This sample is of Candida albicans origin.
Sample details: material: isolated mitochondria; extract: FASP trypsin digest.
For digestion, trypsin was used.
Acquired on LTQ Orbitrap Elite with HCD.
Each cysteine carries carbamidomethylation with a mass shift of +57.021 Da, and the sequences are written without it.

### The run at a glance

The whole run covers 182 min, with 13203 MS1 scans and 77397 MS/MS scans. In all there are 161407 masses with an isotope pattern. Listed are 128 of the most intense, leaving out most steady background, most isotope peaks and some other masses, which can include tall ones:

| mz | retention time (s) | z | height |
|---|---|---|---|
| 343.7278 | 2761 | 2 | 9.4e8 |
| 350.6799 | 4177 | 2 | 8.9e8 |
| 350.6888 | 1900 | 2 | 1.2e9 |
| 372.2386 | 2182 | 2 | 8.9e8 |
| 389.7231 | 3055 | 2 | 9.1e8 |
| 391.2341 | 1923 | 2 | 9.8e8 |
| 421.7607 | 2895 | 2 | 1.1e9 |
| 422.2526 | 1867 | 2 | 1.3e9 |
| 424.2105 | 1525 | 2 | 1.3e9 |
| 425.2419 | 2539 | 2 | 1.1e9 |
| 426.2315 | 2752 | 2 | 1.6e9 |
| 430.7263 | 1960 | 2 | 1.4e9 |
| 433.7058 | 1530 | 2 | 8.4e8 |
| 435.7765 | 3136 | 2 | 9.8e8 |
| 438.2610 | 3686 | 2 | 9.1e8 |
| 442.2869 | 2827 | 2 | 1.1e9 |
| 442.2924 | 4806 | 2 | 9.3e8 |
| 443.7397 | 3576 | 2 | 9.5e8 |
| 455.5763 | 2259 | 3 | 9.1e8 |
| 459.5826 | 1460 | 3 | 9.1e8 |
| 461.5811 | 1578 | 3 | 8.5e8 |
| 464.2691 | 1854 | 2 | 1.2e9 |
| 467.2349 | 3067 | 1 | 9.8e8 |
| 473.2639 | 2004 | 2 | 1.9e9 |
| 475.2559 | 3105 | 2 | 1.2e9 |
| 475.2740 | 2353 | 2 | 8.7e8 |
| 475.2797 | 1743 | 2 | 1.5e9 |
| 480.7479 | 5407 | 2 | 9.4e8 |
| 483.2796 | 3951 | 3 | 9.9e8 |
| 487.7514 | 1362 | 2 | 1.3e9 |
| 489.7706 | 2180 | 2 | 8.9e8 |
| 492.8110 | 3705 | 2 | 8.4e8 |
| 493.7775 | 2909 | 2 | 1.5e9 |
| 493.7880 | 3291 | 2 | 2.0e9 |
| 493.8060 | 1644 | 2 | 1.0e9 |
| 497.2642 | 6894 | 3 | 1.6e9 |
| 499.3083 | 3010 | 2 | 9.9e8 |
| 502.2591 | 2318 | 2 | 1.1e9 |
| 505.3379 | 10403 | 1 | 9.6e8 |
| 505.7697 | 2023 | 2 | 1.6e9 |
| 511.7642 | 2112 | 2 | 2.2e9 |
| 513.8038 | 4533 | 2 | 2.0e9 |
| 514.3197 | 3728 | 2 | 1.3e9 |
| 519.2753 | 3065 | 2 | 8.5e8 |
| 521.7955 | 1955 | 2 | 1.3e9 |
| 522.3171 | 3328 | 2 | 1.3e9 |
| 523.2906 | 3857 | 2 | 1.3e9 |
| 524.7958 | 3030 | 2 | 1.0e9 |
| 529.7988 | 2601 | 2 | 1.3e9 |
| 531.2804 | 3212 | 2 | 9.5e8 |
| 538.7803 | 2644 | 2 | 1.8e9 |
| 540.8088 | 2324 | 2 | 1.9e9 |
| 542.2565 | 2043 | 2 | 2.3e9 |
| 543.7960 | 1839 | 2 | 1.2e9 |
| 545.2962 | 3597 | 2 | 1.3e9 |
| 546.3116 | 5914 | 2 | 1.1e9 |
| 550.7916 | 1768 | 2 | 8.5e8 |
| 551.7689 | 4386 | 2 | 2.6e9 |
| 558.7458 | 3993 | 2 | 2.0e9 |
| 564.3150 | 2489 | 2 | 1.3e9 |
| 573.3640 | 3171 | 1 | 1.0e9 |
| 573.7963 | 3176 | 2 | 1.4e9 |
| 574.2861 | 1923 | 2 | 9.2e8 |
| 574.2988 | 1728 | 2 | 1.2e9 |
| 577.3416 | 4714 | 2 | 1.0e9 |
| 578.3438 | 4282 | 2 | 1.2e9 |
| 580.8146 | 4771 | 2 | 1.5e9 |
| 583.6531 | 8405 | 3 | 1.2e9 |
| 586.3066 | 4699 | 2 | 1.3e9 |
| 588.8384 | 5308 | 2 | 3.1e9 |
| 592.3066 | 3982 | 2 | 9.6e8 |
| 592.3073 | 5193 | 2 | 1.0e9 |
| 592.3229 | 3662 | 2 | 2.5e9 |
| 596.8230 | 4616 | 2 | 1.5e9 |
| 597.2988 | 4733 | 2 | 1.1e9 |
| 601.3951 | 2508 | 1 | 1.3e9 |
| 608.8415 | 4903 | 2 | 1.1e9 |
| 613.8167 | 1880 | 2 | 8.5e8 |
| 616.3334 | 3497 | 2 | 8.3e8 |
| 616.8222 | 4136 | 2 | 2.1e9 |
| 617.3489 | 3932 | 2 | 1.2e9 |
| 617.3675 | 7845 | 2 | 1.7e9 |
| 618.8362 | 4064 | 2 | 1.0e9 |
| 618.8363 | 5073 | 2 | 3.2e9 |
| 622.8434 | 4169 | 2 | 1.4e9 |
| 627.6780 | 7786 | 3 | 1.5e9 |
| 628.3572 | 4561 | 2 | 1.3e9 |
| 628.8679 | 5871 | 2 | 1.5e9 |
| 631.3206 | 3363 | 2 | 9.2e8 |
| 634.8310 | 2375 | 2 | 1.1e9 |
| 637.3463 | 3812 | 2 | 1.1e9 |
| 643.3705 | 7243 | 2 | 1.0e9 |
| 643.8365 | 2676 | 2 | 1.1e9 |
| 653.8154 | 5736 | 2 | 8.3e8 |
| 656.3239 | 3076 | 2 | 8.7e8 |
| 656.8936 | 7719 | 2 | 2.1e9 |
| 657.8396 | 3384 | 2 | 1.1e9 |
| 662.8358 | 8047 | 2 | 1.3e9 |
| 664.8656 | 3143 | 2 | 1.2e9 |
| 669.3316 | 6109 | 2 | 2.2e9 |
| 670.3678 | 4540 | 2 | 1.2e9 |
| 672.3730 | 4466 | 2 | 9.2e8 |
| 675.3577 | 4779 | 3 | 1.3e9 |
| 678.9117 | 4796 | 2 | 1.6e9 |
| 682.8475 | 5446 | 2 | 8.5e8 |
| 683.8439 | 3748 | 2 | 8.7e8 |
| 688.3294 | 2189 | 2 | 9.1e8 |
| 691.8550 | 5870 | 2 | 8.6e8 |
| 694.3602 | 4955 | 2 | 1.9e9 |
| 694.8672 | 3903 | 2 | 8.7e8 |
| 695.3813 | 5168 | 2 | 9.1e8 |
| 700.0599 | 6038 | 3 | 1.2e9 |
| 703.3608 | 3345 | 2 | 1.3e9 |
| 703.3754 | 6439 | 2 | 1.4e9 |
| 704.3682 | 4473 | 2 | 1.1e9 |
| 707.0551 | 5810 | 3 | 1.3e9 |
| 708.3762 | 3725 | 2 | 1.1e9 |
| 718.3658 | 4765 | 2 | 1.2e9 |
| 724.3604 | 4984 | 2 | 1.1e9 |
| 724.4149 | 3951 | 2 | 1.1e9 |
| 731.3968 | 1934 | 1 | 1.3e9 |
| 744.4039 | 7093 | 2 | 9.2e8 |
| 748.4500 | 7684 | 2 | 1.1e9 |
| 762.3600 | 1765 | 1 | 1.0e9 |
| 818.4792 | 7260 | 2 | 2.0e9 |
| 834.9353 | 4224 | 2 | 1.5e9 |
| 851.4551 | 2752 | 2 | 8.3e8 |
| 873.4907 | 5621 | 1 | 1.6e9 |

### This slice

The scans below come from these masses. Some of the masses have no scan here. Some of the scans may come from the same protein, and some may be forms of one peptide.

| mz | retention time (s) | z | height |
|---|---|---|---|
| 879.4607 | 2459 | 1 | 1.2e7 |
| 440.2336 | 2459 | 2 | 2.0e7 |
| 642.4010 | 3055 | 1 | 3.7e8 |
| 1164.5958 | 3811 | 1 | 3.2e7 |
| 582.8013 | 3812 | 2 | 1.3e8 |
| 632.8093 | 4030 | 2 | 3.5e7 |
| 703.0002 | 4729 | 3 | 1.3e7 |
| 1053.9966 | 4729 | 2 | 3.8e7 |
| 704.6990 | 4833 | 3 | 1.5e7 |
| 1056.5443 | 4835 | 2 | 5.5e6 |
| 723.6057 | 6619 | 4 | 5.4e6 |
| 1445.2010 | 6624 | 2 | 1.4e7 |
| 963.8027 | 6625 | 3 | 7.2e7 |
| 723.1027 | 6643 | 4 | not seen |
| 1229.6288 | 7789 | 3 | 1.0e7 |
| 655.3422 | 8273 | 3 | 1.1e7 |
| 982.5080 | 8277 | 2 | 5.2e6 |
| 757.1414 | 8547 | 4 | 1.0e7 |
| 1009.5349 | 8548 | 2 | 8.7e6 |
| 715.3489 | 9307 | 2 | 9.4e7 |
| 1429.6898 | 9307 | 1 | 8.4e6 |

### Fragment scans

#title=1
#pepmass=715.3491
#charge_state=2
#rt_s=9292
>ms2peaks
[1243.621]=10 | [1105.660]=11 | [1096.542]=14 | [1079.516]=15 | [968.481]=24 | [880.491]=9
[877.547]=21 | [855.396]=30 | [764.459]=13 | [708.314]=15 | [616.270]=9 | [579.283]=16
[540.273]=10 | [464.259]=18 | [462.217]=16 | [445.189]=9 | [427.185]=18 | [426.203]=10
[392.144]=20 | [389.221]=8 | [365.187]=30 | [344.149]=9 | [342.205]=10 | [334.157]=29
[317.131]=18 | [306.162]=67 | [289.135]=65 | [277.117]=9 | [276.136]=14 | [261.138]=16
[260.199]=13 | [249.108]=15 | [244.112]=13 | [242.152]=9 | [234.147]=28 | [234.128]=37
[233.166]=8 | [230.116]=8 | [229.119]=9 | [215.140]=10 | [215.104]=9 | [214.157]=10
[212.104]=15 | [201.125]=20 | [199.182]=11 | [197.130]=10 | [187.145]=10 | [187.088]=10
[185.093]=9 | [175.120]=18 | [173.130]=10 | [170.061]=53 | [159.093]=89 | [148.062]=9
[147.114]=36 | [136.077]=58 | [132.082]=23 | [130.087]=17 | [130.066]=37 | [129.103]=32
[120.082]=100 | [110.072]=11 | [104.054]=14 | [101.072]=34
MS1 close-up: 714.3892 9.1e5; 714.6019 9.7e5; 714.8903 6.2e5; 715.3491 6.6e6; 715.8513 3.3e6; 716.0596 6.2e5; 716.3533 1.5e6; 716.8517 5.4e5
Peptide call: WFQLFEDVMSK
Match probability: 0.99
Source protein: D-arabinono-1,4-lactone oxidase (ALO1, O93852)
Peaks accounted for:
| m/z | ion |
|---|---|
| 120.082 | immonium F |
| 159.093 | immonium W |
| 306.162 | a2 |
| 147.114 | y1 |
| 101.072 | immonium Q |
| 129.103 | y1-18 |
| 365.187 | y3 |
| 855.396 | y7 |
| 334.157 | b2 |
| 234.147 | y2 |
| 968.481 | y8 |
| 464.259 | y4 |
| 130.087 | y1-17 |
| 462.217 | b3 |
| 579.283 | y5 |
| 1079.516 | y9-17 |
| 1096.542 | y9 |
| 104.054 | immonium M |
| 276.136 | int(FQ) |
| 1243.621 | y10 |
| 214.157 | int(QL-28) |
| 344.149 | int(EDV) |
| 445.189 | b3-17 |
| 215.104 | int(DV) |
| 242.152 | int(QL) |
| 389.221 | int(FQL) |

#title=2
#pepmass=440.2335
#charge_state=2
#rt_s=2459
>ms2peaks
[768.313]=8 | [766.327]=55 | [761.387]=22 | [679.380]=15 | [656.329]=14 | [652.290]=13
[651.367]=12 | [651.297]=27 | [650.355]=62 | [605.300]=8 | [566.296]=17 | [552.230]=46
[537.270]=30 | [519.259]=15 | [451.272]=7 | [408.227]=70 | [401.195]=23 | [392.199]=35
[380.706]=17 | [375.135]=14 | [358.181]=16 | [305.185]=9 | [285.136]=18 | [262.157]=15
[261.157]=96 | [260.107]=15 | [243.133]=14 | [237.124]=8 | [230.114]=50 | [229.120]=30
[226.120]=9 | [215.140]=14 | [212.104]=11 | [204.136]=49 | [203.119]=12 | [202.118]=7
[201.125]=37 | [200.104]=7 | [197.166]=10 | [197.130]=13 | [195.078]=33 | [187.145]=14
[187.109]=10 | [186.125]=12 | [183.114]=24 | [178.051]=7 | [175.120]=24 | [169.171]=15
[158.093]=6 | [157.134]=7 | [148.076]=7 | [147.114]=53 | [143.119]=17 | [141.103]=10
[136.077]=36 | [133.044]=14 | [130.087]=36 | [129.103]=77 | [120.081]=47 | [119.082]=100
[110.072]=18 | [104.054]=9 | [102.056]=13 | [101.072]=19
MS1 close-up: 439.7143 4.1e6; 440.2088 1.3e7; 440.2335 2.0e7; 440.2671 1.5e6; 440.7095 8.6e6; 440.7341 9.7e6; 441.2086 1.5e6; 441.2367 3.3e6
Peptide call: TQLEFGGK
Match probability: 0.99
Source protein: D-arabinono-1,4-lactone oxidase (ALO1, O93852)
Peaks accounted for:
| m/z | ion |
|---|---|
| 261.157 | y3 |
| 129.103 | y1-18 |
| 408.227 | y4 |
| 650.355 | y6 |
| 147.114 | y1 |
| 230.114 | b2 |
| 204.136 | y2 |
| 120.081 | immonium F |
| 130.087 | y1-17 |
| 537.270 | y5 |
| 761.387 | y7-17 |
| 101.072 | immonium Q |
| 380.706 | y7-18^2 |
| 519.259 | y5-18 |
| 102.056 | immonium E |
| 186.125 | y2-18 |
| 212.104 | b2-18 |
| 187.109 | y2-17 |
| 202.118 | a2 |

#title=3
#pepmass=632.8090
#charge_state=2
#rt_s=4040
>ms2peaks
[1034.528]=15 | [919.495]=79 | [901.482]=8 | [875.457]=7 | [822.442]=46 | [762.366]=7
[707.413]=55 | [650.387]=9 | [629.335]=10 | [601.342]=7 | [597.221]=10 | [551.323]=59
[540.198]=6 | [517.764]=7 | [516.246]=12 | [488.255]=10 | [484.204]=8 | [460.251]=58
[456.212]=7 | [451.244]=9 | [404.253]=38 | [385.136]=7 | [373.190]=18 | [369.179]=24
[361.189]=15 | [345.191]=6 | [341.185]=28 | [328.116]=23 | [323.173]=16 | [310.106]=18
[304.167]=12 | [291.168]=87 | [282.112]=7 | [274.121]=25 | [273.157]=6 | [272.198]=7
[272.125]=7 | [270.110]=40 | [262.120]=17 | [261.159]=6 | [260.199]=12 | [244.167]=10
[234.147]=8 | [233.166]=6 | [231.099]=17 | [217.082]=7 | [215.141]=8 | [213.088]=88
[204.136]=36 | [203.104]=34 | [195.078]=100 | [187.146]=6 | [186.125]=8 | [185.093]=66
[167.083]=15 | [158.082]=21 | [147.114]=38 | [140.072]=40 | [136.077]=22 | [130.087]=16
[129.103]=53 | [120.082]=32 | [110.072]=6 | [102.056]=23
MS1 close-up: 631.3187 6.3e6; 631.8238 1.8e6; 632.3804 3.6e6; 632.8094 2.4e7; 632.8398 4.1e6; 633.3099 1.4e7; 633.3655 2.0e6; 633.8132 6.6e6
Peptide call: ETDPDGVFLSGK
Match probability: 0.99
Source protein: D-arabinono-1,4-lactone oxidase (ALO1, O93852)
Peaks accounted for:
| m/z | ion |
|---|---|
| 213.088 | b2-18 |
| 291.168 | y3 |
| 919.495 | y9 |
| 551.323 | y5 |
| 460.251 | y9^2 |
| 707.413 | y7 |
| 129.103 | y1-18 |
| 822.442 | y8 |
| 270.110 | int(PDG) |
| 404.253 | y4 |
| 147.114 | y1 |
| 204.136 | y2 |
| 203.104 | a2 |
| 120.082 | immonium F |
| 369.179 | int(PDGV) |
| 102.056 | a1 |
| 328.116 | b3-18 |
| 231.099 | b2 |
| 130.087 | y1-17 |
| 1034.528 | y10 |
| 304.167 | int(GVF) |
| 516.246 | int(PDGVF) |
| 629.335 | int(PDGVFL) |
| 597.221 | b6-18 |
| 650.387 | y6 |
| 451.244 | y9-18^2 |
| 186.125 | y2-18 |
| 901.482 | y9-18 |
| 385.136 | int(DPDG) |
| 517.764 | y10^2 |
| 217.082 | int(TD) |
| 272.125 | int(DGV) |
| 233.166 | int(FL-28) |
| 540.198 | b5-18 |
| 261.159 | int(FL) |
| 273.157 | y3-18 |

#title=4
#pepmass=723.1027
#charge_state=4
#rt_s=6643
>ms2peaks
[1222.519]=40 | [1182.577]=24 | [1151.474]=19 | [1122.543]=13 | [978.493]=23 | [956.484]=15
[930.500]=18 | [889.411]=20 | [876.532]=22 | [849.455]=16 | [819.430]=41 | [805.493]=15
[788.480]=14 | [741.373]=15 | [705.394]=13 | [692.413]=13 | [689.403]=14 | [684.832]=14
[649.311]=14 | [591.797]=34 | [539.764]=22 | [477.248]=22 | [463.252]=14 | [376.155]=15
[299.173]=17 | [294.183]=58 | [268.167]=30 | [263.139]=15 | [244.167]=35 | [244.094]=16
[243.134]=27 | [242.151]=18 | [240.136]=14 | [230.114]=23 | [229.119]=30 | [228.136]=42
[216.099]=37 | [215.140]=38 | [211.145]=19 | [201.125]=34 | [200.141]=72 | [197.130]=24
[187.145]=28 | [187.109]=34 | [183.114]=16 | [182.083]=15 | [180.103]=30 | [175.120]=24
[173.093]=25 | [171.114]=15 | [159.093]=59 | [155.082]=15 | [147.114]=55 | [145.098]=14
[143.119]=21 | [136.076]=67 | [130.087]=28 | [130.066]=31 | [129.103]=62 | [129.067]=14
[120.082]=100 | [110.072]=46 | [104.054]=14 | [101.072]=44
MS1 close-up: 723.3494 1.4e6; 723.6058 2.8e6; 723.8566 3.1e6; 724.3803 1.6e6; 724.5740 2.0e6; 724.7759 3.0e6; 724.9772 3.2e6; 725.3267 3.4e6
Peptide call: ATIYDQSTGQTIELADPEHPELADFK
Match probability: 0.90
Source protein: Uncharacterized protein (CAALFM_C207550WA, A0A1D8PHY0)
Peaks accounted for:
| m/z | ion |
|---|---|
| 120.082 | immonium F |
| 136.076 | immonium Y |
| 129.103 | y1-18 |
| 294.183 | y2 |
| 147.114 | y1 |
| 110.072 | immonium H |
| 101.072 | immonium Q |
| 819.430 | y7 |
| 591.797 | y10^2 |
| 268.167 | b3-18 |
| 130.087 | y1-17 |
| 173.093 | b2 |
| 1182.577 | y10 |
| 477.248 | int(HPEL) |
| 741.373 | y13^2 |
| 155.082 | b2-18 |
| 956.484 | y8 |
| 649.311 | y11^2 |
| 145.098 | a2 |
| 684.832 | y12^2 |

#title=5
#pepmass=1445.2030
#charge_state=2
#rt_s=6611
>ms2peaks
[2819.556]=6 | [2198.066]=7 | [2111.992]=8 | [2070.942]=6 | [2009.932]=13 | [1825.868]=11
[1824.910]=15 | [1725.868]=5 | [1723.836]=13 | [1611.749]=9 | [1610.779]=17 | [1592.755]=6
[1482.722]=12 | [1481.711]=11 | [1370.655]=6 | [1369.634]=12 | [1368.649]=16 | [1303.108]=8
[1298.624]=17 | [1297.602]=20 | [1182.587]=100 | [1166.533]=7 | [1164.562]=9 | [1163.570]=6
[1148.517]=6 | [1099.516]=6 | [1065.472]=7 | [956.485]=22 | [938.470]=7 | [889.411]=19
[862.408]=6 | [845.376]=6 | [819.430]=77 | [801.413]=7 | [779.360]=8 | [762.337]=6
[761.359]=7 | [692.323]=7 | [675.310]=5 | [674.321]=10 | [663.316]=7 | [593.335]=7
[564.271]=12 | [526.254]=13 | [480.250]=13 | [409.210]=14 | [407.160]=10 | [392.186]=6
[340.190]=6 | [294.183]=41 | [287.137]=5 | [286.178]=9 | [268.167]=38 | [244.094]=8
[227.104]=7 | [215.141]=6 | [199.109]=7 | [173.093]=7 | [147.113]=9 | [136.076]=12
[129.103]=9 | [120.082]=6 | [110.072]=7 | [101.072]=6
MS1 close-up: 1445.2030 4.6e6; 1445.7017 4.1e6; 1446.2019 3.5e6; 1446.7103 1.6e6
The same neutral mass as scan 4, at another charge. Recurring here: scan 4's b2, y1, y2, y7, y8 and y10.
Peptide call: ATIYDQSTGQTIELADPEHPELADFK
Match probability: 0.99
Source protein: Uncharacterized protein (CAALFM_C207550WA, A0A1D8PHY0)
Peaks accounted for:
| m/z | ion |
|---|---|
| 1182.587 | y10 |
| 819.430 | y7 |
| 294.183 | y2 |
| 268.167 | b3-18 |
| 956.485 | y8 |
| 1297.602 | y11 |
| 1610.779 | y14 |
| 1298.624 | b24^2 |
| 1368.649 | y12 |
| 1824.910 | y16 |
| 409.210 | y3 |
| 480.250 | y4 |
| 1723.836 | y15 |
| 526.254 | int(PELAD) |
| 1482.722 | y13 isotope |
| 564.271 | b5 |
| 136.076 | immonium Y |
| 1481.711 | y13 |
| 407.160 | int(YDQ) |
| 674.321 | b6-18 |
| 1164.562 | y10-18 |
| 286.178 | b3 |
| 129.103 | y1-18 |
| 147.113 | y1 |
| 779.360 | b7 |
| 244.094 | int(DQ) |
| 110.072 | immonium H |
| 761.359 | b7-18 |
| 227.104 | int(PE) |
| 2198.066 | y20 |
| 1166.533 | b11 |
| 593.335 | y5 |
| 199.109 | int(PE-28) |
| 692.323 | b6 |
| 801.413 | y7-18 |
| 938.470 | y8-18 |
| 1065.472 | b10 |
| 173.093 | b2 |
| 1148.517 | b11-18 |
| 762.337 | b7-17 |
| 392.186 | y3-17 |
| 1163.570 | y21^2 |
| 120.082 | immonium F |
| 2070.942 | b19 |
| 101.072 | immonium Q |
| 862.408 | b8-18 |
| 340.190 | int(PEL) |
| 215.141 | int(TI) |
| 287.137 | int(TGQ) |
| 675.310 | b6-17 |

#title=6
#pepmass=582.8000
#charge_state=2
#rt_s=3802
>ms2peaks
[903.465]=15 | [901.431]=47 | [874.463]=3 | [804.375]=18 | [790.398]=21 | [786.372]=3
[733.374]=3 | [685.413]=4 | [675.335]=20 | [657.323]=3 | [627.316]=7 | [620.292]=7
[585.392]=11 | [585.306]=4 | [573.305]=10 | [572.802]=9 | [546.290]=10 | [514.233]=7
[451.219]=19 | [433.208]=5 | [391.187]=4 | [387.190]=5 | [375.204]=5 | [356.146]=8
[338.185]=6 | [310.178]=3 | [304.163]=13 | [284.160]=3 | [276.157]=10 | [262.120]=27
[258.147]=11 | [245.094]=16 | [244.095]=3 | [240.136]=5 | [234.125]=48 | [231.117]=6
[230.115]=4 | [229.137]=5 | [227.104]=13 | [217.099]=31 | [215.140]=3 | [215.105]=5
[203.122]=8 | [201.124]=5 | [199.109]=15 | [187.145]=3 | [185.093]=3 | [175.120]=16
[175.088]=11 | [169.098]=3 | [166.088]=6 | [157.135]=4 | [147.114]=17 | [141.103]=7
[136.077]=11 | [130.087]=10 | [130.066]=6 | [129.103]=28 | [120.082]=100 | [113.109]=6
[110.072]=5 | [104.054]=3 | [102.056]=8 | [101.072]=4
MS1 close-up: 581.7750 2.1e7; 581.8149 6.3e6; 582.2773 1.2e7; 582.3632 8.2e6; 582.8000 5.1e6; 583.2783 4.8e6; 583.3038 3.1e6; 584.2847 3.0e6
Peptide call: NFIGLTQDEK
Match probability: 0.99
Source protein: D-arabinono-1,4-lactone oxidase (ALO1, O93852)
Peaks accounted for:
| m/z | ion |
|---|---|
| 120.082 | immonium F |
| 234.125 | a2 |
| 129.103 | y1-18 |
| 262.120 | b2 |
| 790.398 | y7 |
| 147.114 | y1 |
| 245.094 | b2-17 |
| 258.147 | y2-18 |
| 276.157 | y2 |
| 130.087 | y1-17 |
| 102.056 | immonium E |
| 620.292 | y5 |
| 375.204 | b3 |
| 387.190 | y7-17^2 |
| 391.187 | y3 |
| 230.115 | int(TQ) |
| 101.072 | immonium Q |
| 733.374 | y6 |
| 187.145 | int(LT-28) |
| 244.095 | int(QD) |
| 215.140 | int(LT) |
Probably co-isolated: FNPEELEER/2 at m/z 581.77, with y1 175.120, y2 304.163, y3 433.208, y4 546.290, y5 675.335, y6 804.375, y7 901.431

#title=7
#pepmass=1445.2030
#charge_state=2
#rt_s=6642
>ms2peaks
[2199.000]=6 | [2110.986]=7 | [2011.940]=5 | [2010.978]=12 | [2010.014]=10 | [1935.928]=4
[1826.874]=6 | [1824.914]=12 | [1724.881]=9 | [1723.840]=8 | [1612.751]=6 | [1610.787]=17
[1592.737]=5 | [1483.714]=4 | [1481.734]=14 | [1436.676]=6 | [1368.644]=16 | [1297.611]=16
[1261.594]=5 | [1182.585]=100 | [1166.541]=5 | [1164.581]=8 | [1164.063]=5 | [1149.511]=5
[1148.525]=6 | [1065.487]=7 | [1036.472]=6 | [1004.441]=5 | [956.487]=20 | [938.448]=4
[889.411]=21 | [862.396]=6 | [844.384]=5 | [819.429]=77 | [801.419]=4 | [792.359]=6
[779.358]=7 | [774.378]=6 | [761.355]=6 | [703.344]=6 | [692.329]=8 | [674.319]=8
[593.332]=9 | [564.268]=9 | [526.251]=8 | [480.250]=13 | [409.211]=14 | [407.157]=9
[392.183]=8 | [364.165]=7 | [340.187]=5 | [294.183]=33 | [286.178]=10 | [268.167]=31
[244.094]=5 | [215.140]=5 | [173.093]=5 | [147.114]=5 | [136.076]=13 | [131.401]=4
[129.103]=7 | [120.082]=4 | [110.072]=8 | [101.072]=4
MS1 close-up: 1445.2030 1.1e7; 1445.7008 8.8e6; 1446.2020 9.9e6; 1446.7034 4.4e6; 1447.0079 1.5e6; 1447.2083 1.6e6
Same precursor as scan 5. The peaks in common include scan 5's y7, y8, y10, y11, y12, y13, y14 and y16.
Peptide call: ATIYDQSTGQTIELADPEHPELADFK
Match probability: 0.99
Source protein: Uncharacterized protein (CAALFM_C207550WA, A0A1D8PHY0)
Peaks accounted for:
| m/z | ion |
|---|---|
| 1182.585 | y10 |
| 819.429 | y7 |
| 294.183 | y2 |
| 268.167 | b3-18 |
| 956.487 | y8 |
| 1610.787 | y14 |
| 1297.611 | y11 |
| 1368.644 | y12 |
| 1481.734 | y13 |
| 409.211 | y3 |
| 480.250 | y4 |
| 136.076 | immonium Y |
| 1824.914 | y16 |
| 2010.014 | y18 |
| 286.178 | b3 |
| 564.268 | b5 |
| 407.157 | int(YDQ) |
| 593.332 | y5 |
| 526.251 | int(PELAD) |
| 674.319 | b6-18 |
| 110.072 | immonium H |
| 692.329 | b6 |
| 1164.581 | y10-18 |
| 392.183 | y3-17 |
| 779.358 | b7 |
| 1065.487 | b10 |
| 364.165 | int(PEH) |
| 129.103 | y1-18 |
| 1148.525 | b11-18 |
| 862.396 | b8-18 |
| 703.344 | int(PEHPEL) |
| 761.355 | b7-18 |
| 1436.676 | prec-17^2 |
| 1149.511 | b11-17 |
| 173.093 | b2 |
| 244.094 | int(DQ) |
| 147.114 | y1 |
| 340.187 | int(PEL) |
| 215.140 | int(TI) |
| 1166.541 | b11 |
| 101.072 | immonium Q |
| 120.082 | immonium F |
| 1935.928 | y17-17 |
| 801.419 | y7-18 |

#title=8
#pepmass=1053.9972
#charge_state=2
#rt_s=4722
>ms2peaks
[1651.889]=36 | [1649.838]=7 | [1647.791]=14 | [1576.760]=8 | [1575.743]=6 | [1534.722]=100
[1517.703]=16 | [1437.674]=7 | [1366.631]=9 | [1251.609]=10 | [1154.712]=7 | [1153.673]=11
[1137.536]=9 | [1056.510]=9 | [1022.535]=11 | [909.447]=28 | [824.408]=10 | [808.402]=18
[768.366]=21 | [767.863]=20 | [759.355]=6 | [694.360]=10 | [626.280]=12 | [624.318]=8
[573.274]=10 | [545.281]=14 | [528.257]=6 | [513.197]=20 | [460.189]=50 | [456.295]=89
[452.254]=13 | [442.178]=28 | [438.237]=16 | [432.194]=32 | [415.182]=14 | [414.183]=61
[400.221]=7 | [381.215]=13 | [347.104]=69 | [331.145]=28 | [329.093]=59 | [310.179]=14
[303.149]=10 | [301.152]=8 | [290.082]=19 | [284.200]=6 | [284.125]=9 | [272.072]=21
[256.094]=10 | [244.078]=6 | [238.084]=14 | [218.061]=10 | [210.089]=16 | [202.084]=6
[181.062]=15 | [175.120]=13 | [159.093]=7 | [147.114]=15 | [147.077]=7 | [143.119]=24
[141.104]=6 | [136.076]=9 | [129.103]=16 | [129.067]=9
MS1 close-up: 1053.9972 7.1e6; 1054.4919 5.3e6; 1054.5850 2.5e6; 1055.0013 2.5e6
Peptide call: ECGILPADNDITNNQAAYK
Match probability: 0.99
Source protein: a variant or close relative of Uncharacterized protein (CAALFM_C207550WA, A0A1D8PHY0)
Peaks accounted for:
| m/z | ion |
|---|---|
| 1534.722 | y14 |
| 347.104 | b3 |
| 329.093 | b3-18 |
| 460.189 | b4 |
| 432.194 | a4 |
| 331.145 | int(CGI) |
| 909.447 | y8 |
| 442.178 | b4-18 |
| 272.072 | b2-18 |
| 768.366 | y14^2 isotope |
| 513.197 | int(PADND) |
| 767.863 | y14^2 |
| 290.082 | b2 |
| 808.402 | y7 |
| 1517.703 | y14-17 |
| 129.103 | y1-18 |
| 147.114 | y1 |
| 310.179 | y2 |
| 545.281 | a5 |
| 381.215 | y3 |
| 452.254 | y4 |
| 626.280 | int(PADNDI) |
| 1022.535 | y9 |
| 573.274 | b5 |
| 218.061 | int(CG) |
| 824.408 | y15^2 |
| 1251.609 | y11 |
| 694.360 | y6 |
| 136.076 | immonium Y |
| 1366.631 | y12 |
| 284.125 | int(PAD) |
| 1437.674 | y13 |
| 284.200 | int(GIL) |
| 759.355 | y14-17^2 |

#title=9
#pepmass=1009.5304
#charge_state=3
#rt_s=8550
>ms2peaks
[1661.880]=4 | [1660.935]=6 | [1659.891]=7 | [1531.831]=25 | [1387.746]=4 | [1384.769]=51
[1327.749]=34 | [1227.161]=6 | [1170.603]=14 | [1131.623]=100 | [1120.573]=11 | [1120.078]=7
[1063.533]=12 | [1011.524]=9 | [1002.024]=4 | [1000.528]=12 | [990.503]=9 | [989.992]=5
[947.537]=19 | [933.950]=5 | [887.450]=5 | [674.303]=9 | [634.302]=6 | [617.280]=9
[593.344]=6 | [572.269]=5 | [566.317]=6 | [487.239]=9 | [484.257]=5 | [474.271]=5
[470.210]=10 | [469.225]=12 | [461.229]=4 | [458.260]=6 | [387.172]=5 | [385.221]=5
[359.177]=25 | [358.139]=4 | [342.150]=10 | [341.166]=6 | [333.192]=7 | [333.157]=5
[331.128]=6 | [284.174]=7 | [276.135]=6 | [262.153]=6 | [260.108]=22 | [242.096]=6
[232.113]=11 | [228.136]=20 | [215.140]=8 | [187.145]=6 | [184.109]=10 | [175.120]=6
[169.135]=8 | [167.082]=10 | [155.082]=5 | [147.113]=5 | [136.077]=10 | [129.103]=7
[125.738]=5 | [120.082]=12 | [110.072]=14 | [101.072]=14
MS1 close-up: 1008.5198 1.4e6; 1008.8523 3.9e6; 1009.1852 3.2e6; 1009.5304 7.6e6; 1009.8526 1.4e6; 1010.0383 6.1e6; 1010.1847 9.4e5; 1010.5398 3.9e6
Peptide call: ITNDQLTLFINATMYRPFGTNVETHK at M+2
Match probability: 0.90
Source protein: D-arabinono-1,4-lactone oxidase (ALO1, O93852)
Peaks accounted for:
| m/z | ion |
|---|---|
| 101.072 | immonium Q |
| 110.072 | immonium H |
| 1170.603 | y20^2 |
| 120.082 | immonium F |
| 1063.533 | y18^2 |
| 1120.573 | y19^2 isotope |
| 184.109 | y3-18^2 |
| 136.077 | immonium Y |
| 215.140 | b2 |
| 129.103 | y1-18 |
| 284.174 | y2 |
| 1120.078 | y19^2 |
| 187.145 | a2 |
| 989.992 | y17^2 |
| 385.221 | y3 |
| 572.269 | b5 |
| 147.113 | y1 |

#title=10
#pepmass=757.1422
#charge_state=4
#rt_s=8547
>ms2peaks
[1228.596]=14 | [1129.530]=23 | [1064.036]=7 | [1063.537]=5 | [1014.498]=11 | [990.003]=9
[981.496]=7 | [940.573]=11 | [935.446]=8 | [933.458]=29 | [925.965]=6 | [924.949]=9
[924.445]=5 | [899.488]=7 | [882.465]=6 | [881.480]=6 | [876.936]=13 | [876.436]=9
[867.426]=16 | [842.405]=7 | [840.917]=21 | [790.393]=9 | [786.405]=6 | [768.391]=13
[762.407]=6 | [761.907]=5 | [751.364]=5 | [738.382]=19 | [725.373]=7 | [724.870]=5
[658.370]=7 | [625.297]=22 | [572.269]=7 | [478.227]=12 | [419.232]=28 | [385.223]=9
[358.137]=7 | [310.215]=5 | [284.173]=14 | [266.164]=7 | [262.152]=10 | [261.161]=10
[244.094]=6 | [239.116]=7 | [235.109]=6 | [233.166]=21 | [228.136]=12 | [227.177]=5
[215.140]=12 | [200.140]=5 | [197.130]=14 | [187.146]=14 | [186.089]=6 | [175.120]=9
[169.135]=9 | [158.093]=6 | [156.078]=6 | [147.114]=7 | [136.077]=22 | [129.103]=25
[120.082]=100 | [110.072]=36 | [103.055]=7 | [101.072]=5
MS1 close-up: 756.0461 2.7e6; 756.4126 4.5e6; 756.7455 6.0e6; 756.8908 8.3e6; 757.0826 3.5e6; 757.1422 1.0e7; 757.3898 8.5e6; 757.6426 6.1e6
Peptide call: ITNDQLTLFINATMYRPFGTNVETHK at M+1
Match probability: 0.99
Source protein: D-arabinono-1,4-lactone oxidase (ALO1, O93852)
Peaks accounted for:
| m/z | ion |
|---|---|
| 120.082 | immonium F |
| 110.072 | immonium H |
| 933.458 | y16^2 |
| 129.103 | y1-18 |
| 136.077 | immonium Y |
| 233.166 | int(LF-28) |
| 840.917 | y14^2 |
| 197.130 | b2-18 |
| 187.146 | a2 |
| 284.173 | y2 |
| 876.936 | y15^2 isotope |
| 768.391 | b7-18 |
| 215.140 | b2 |
| 228.136 | int(IN) |
| 261.161 | int(LF) |
| 990.003 | y17^2 |
| 876.436 | y15^2 |
| 790.393 | y13^2 |
| 385.223 | y3 |
| 924.949 | y16-17^2 |
| 572.269 | b5 |
| 147.114 | y1 |
| 1064.036 | y18^2 isotope |
| 266.164 | y2-18 |
| 981.496 | y17-17^2 |
| 239.116 | int(TH) |
| 899.488 | b8 |
| 725.373 | y12^2 isotope |
| 358.137 | int(NDQ) |
| 881.480 | b8-18 |
| 186.089 | int(NA) |
| 158.093 | int(NA-28) |
| 244.094 | int(DQ) |
| 882.465 | b8-17 |
| 786.405 | b7 |
| 200.140 | int(IN-28) |
| 724.870 | y12^2 |
| 924.445 | y16-18^2 |
| 101.072 | immonium Q |
| 1063.537 | y18^2 |

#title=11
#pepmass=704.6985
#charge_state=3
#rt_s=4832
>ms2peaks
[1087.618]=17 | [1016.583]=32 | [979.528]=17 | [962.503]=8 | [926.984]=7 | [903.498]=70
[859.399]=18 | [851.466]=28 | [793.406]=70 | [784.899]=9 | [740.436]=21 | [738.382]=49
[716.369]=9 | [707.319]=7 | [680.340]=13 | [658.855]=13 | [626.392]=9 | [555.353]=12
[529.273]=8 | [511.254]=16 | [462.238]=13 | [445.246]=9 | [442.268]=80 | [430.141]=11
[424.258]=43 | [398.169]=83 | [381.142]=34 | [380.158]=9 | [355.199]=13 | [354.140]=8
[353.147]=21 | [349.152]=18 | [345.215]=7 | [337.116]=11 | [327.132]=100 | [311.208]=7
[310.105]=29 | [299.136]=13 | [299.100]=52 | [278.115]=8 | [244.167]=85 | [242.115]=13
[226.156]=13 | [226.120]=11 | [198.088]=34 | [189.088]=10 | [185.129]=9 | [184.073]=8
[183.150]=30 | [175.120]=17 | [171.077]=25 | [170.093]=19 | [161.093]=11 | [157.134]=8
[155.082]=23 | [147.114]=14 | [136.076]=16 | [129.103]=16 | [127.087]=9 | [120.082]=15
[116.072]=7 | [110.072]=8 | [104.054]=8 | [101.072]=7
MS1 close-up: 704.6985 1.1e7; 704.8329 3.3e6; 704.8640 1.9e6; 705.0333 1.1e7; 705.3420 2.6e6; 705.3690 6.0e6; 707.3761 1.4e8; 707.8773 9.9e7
Peptide call: TSAGPIPGN(+0.98)NLRPYLDNSPK
Match probability: 0.85
Other candidates: TSAGPIPGNN(+0.98)LRPYLDNSPK - 0.05
These differ only in where the modification sits.
Source protein: D-arabinono-1,4-lactone oxidase (ALO1, O93852)
Peaks accounted for, taking the likeliest candidate:
| m/z | ion |
|---|---|
| 244.167 | y2 |
| 793.406 | y14^2 |
| 171.077 | b2-18 |
| 129.103 | y1-18 |
| 136.076 | immonium Y |
| 147.114 | y1 |
| 658.855 | y11^2 |
| 299.136 | b4-18 |
| 242.115 | b3-18 |
| 226.156 | y2-18 |
| 161.093 | a2 |
| 226.120 | int(AGP) |
| 189.088 | b2 |
| 784.899 | y14-17^2 |
| 716.369 | y12^2 |
| 445.246 | y4 |
| 962.503 | y18^2 |
| 926.984 | y17^2 |

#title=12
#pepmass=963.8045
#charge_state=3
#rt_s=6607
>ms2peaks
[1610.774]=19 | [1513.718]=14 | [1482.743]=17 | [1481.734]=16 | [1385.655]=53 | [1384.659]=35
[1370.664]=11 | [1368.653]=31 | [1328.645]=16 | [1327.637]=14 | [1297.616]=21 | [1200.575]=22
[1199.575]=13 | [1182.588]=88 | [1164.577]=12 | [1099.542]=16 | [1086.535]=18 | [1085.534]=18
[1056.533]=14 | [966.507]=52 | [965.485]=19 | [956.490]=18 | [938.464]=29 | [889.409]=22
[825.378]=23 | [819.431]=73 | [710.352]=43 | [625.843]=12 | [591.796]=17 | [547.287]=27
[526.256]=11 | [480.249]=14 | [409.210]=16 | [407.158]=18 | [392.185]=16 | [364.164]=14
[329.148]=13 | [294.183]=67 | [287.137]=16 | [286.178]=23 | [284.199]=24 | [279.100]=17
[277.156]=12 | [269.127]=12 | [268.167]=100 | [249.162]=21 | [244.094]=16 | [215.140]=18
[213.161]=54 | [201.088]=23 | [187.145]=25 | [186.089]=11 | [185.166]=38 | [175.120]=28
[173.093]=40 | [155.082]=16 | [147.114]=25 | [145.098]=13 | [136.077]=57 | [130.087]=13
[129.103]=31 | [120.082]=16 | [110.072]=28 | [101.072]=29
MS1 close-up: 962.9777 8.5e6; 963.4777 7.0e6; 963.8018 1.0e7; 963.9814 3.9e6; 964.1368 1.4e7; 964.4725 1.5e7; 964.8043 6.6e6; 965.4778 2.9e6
Same neutral mass as scan 5, at another charge and at about the same time. The peaks in common include that scan's y4, y7, y8, y10, y11, y12, y13 and y14.
Peptide call: ATIYDQSTGQTIELADPEHPELADFK
Match probability: 0.99
Source protein: Uncharacterized protein (CAALFM_C207550WA, A0A1D8PHY0)
Peaks accounted for:
| m/z | ion |
|---|---|
| 268.167 | b3-18 |
| 1182.588 | y10 |
| 819.431 | y7 |
| 294.183 | y2 |
| 136.077 | immonium Y |
| 173.093 | b2 |
| 1368.653 | y12 |
| 129.103 | y1-18 |
| 101.072 | immonium Q |
| 110.072 | immonium H |
| 147.114 | y1 |
| 187.145 | int(TI-28) |
| 286.178 | b3 |
| 1297.616 | y11 |
| 1610.774 | y14 |
| 407.158 | int(YDQ) |
| 1086.535 | y9 isotope |
| 215.140 | int(TI) |
| 1085.534 | y9 |
| 956.490 | y8 |
| 591.796 | y10^2 |
| 1482.743 | y13 isotope |
| 279.100 | int(YD) |
| 120.082 | immonium F |
| 409.210 | y3 |
| 1481.734 | y13 |
| 392.185 | y3-17 |
| 1099.542 | y20^2 |
| 244.094 | int(DQ) |
| 287.137 | int(TGQ) |
| 155.082 | b2-18 |
| 364.164 | int(PEH) |
| 480.249 | y4 |
| 130.087 | y1-17 |
| 145.098 | a2 |
| 277.156 | y2-17 |
| 269.127 | int(TGQ-18) |
| 1164.577 | y10-18 |
| 526.256 | int(PELAD) |
| 186.089 | int(GQ) |

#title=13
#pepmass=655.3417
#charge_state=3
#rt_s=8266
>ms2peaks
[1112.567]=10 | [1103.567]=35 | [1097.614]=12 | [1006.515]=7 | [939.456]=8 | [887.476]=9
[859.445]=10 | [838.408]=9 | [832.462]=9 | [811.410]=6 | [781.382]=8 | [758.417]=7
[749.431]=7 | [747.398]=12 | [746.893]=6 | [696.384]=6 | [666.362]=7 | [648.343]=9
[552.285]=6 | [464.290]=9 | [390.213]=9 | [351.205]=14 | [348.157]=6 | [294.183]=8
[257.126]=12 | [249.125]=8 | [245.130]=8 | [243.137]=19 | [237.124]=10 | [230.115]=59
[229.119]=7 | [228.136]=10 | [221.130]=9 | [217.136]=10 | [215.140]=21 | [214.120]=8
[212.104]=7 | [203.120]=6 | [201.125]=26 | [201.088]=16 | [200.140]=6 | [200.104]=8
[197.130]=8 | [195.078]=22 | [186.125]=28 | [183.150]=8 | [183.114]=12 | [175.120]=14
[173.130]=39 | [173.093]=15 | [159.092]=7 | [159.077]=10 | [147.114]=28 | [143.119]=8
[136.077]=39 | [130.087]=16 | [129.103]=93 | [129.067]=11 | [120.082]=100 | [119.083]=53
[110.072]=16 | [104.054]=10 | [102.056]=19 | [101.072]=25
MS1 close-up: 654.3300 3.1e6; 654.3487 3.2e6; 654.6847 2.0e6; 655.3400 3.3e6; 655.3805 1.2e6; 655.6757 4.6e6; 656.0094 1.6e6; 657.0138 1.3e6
Peptide call: TQLEFGGKPFYTMLGFK
Match probability: 0.99
Source protein: D-arabinono-1,4-lactone oxidase (ALO1, O93852)
Peaks accounted for:
| m/z | ion |
|---|---|
| 120.082 | immonium F |
| 129.103 | y1-18 |
| 230.115 | b2 |
| 136.077 | immonium Y |
| 1103.567 | y9 |
| 147.114 | y1 |
| 101.072 | immonium Q |
| 102.056 | immonium E |
| 130.087 | y1-17 |
| 351.205 | y3 |
| 859.445 | y7 |
| 104.054 | immonium M |
| 464.290 | y4 |
| 390.213 | int(FGGK) |
| 294.183 | y2 |
| 212.104 | b2-18 |
| 1006.515 | y8 |
| 746.893 | y13^2 |
| 552.285 | y9^2 |
| 811.410 | y14^2 |
| 696.384 | y6 |

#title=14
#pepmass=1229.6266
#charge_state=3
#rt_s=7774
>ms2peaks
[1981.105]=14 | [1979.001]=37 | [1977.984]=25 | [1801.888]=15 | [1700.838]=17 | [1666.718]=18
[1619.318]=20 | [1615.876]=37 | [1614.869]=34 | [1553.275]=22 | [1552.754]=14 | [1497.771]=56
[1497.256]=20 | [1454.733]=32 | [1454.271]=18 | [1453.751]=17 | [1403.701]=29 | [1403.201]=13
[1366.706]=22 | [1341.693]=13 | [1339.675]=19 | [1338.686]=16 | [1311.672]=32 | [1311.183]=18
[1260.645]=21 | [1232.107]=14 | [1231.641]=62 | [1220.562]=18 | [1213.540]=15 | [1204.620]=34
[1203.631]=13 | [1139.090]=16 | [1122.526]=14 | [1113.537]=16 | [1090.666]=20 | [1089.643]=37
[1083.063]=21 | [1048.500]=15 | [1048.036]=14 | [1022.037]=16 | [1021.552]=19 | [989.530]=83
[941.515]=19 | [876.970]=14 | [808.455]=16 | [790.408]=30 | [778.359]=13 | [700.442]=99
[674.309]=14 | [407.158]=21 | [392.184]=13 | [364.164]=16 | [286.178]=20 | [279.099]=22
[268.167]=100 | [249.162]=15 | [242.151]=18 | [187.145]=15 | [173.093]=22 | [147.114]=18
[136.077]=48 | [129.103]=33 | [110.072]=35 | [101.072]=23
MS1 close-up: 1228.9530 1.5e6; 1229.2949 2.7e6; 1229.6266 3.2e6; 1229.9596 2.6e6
Peptide call: ATIYDQSTGQTIELADPEHPELADFKN(+0.98)PPFVLK at M+1
Match probability: 0.85
Source protein: Uncharacterized protein (CAALFM_C207550WA, A0A1D8PHY0)
Peaks accounted for:
| m/z | ion |
|---|---|
| 268.167 | b3-18 |
| 700.442 | y6 |
| 1497.771 | y27^2 |
| 136.077 | immonium Y |
| 1979.001 | y17 |
| 1615.876 | y14 |
| 110.072 | immonium H |
| 129.103 | y1-18 |
| 1403.701 | y25^2 |
| 101.072 | immonium Q |
| 1553.275 | y28-17^2 |
| 1366.706 | y24-17^2 |
| 173.093 | b2 |
| 279.099 | int(YD) |
| 1083.063 | y19^2 |
| 407.158 | int(YDQ) |
| 1260.645 | y22^2 |
| 1619.318 | y29^2 |
| 286.178 | b3 |
| 147.114 | y1 |
| 1311.183 | y23^2 |
| 1700.838 | y30^2 |
| 364.164 | int(PEH) |
| 808.455 | y14^2 |
| 1232.107 | b23-18^2 |
| 876.970 | y15^2 |
| 674.309 | b6-18 |
| 392.184 | int(IYD) |

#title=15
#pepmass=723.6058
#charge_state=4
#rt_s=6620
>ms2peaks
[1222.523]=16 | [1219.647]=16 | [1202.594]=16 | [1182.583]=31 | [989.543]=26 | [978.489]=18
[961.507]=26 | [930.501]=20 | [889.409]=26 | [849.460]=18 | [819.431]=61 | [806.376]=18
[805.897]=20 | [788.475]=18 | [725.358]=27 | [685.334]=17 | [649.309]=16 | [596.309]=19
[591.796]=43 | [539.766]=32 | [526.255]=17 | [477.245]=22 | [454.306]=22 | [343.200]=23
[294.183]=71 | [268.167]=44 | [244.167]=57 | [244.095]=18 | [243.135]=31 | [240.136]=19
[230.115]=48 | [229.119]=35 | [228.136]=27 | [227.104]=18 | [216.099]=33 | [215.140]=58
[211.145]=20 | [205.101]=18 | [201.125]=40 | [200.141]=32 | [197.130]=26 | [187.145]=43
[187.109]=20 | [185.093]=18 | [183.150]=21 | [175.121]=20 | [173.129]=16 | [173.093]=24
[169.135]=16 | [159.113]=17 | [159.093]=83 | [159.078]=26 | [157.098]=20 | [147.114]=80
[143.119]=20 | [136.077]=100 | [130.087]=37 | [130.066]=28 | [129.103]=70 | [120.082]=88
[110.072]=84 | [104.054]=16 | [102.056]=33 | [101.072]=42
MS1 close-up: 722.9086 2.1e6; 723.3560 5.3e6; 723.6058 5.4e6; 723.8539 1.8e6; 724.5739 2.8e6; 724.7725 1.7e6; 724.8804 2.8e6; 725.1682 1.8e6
Peptide call: ATIYDQSTGQTIELADPEHPELADFK at M+2
Match probability: 0.90
Source protein: Uncharacterized protein (CAALFM_C207550WA, A0A1D8PHY0)
Peaks accounted for:
| m/z | ion |
|---|---|
| 136.077 | immonium Y |
| 120.082 | immonium F |
| 110.072 | immonium H |
| 147.114 | y1 |
| 294.183 | y2 |
| 129.103 | y1-18 |
| 819.431 | y7 |
| 268.167 | b3-18 |
| 591.796 | y10^2 |
| 101.072 | immonium Q |
| 130.087 | y1-17 |
| 102.056 | immonium E |
| 1182.583 | y10 |
| 173.093 | b2 |
| 343.200 | int(QTI) |
| 477.245 | int(HPEL) |
| 805.897 | y14^2 |
| 526.255 | int(PELAD) |
| 649.309 | y11^2 |

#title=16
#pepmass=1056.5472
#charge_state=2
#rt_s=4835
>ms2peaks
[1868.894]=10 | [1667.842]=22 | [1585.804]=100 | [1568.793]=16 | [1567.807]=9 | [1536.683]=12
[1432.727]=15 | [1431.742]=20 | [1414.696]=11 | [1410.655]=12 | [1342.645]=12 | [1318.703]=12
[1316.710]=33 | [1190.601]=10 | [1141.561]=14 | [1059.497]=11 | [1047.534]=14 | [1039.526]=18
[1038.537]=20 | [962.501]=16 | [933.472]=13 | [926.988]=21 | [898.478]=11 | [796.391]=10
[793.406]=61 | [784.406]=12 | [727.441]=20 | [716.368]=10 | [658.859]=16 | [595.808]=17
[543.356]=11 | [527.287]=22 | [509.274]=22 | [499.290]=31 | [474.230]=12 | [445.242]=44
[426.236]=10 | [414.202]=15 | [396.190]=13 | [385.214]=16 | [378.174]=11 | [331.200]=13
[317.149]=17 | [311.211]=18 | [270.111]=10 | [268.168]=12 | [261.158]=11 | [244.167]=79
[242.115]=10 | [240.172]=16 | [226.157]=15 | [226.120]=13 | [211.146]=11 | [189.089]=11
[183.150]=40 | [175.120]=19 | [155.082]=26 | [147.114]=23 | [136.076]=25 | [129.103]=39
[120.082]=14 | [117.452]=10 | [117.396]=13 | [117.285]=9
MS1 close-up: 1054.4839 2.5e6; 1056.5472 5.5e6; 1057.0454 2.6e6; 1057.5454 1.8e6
The same neutral mass as scan 11, in a different charge state and at about the same time. Recurring here: scan 11's y1, y2, y4, y11^2, y12^2, y14^2, y17^2 and y18^2.
Peptide call: TSAGPIPGN(+0.98)NLRPYLDNSPK
Match probability: 0.99
Source protein: D-arabinono-1,4-lactone oxidase (ALO1, O93852)
Peaks accounted for:
| m/z | ion |
|---|---|
| 1585.804 | y14 |
| 244.167 | y2 |
| 793.406 | y14^2 |
| 445.242 | y4 |
| 183.150 | int(PI-28) |
| 129.103 | y1-18 |
| 1316.710 | y11 |
| 499.290 | a6 |
| 155.082 | int(GP) |
| 136.076 | immonium Y |
| 147.114 | y1 |
| 509.274 | b6-18 |
| 527.287 | b6 |
| 1667.842 | b16 |
| 926.988 | y17^2 |
| 1431.742 | y12 |
| 317.149 | b4 |
| 1568.793 | y14-17 |
| 962.501 | y18^2 |
| 658.859 | y11^2 |
| 226.157 | y2-18 |
| 414.202 | b5 |
| 1047.534 | prec-18^2 |
| 933.472 | y8 |
| 396.190 | b5-18 |
| 226.120 | int(AGP) |
| 331.200 | y3 |
| 784.406 | y14-18^2 |
| 268.168 | int(GPI) |
| 898.478 | y16^2 |
| 211.146 | int(PI) |
| 1414.696 | y12-17 |
| 189.089 | b2 |
| 796.391 | b9 |
| 716.368 | y12^2 |
| 242.115 | b3-18 |
| 270.111 | int(PGN(+0.98)) |
| 1567.807 | y14-18 |

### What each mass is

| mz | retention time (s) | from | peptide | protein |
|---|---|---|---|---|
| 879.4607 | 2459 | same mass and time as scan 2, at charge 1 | TQLEFGGK | ALO1 |
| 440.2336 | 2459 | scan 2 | TQLEFGGK | ALO1 |
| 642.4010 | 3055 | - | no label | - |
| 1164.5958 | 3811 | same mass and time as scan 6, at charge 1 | NFIGLTQDEK | ALO1 |
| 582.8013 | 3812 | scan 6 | NFIGLTQDEK | ALO1 |
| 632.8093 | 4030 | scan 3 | ETDPDGVFLSGK | ALO1 |
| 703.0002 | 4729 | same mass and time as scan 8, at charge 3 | ECGILPADNDITNNQAAYK | a variant or close relative of Uncharacterized protein (A0A1D8PHY0) |
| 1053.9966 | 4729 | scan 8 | ECGILPADNDITNNQAAYK | a variant or close relative of Uncharacterized protein (A0A1D8PHY0) |
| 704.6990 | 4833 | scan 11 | TSAGPIPGN(+0.98)NLRPYLDNSPK (site uncertain) | ALO1 |
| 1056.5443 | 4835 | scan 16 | TSAGPIPGN(+0.98)NLRPYLDNSPK | ALO1 |
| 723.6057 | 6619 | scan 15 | ATIYDQSTGQTIELADPEHPELADFK at M+2 | Uncharacterized protein (A0A1D8PHY0) |
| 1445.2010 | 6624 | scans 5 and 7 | ATIYDQSTGQTIELADPEHPELADFK | Uncharacterized protein (A0A1D8PHY0) |
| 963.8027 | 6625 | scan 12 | ATIYDQSTGQTIELADPEHPELADFK | Uncharacterized protein (A0A1D8PHY0) |
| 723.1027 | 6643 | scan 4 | ATIYDQSTGQTIELADPEHPELADFK | Uncharacterized protein (A0A1D8PHY0) |
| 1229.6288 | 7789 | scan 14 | ATIYDQSTGQTIELADPEHPELADFKN(+0.98)PPFVLK at M+1 | Uncharacterized protein (A0A1D8PHY0) |
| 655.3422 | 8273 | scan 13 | TQLEFGGKPFYTMLGFK | ALO1 |
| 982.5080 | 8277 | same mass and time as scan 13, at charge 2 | TQLEFGGKPFYTMLGFK | ALO1 |
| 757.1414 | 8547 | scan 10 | ITNDQLTLFINATMYRPFGTNVETHK at M+1 | ALO1 |
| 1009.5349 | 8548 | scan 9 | ITNDQLTLFINATMYRPFGTNVETHK at M+2 | ALO1 |
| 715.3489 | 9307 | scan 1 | WFQLFEDVMSK | ALO1 |
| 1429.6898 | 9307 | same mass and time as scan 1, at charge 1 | WFQLFEDVMSK | ALO1 |

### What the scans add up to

- Scans 1, 2, 3, 6, 9, 10, 11, 13 and 16: 7 peptides of D-arabinono-1,4-lactone oxidase (ALO1, O93852). These scans cover residues 407-426, 435-471, 481-490, 499-515 and 535-546 of its 557 residues.
- Scans 4, 5, 7, 8, 12, 14 and 15: 3 peptides of Uncharacterized protein (CAALFM_C207550WA, A0A1D8PHY0) or of its close relatives.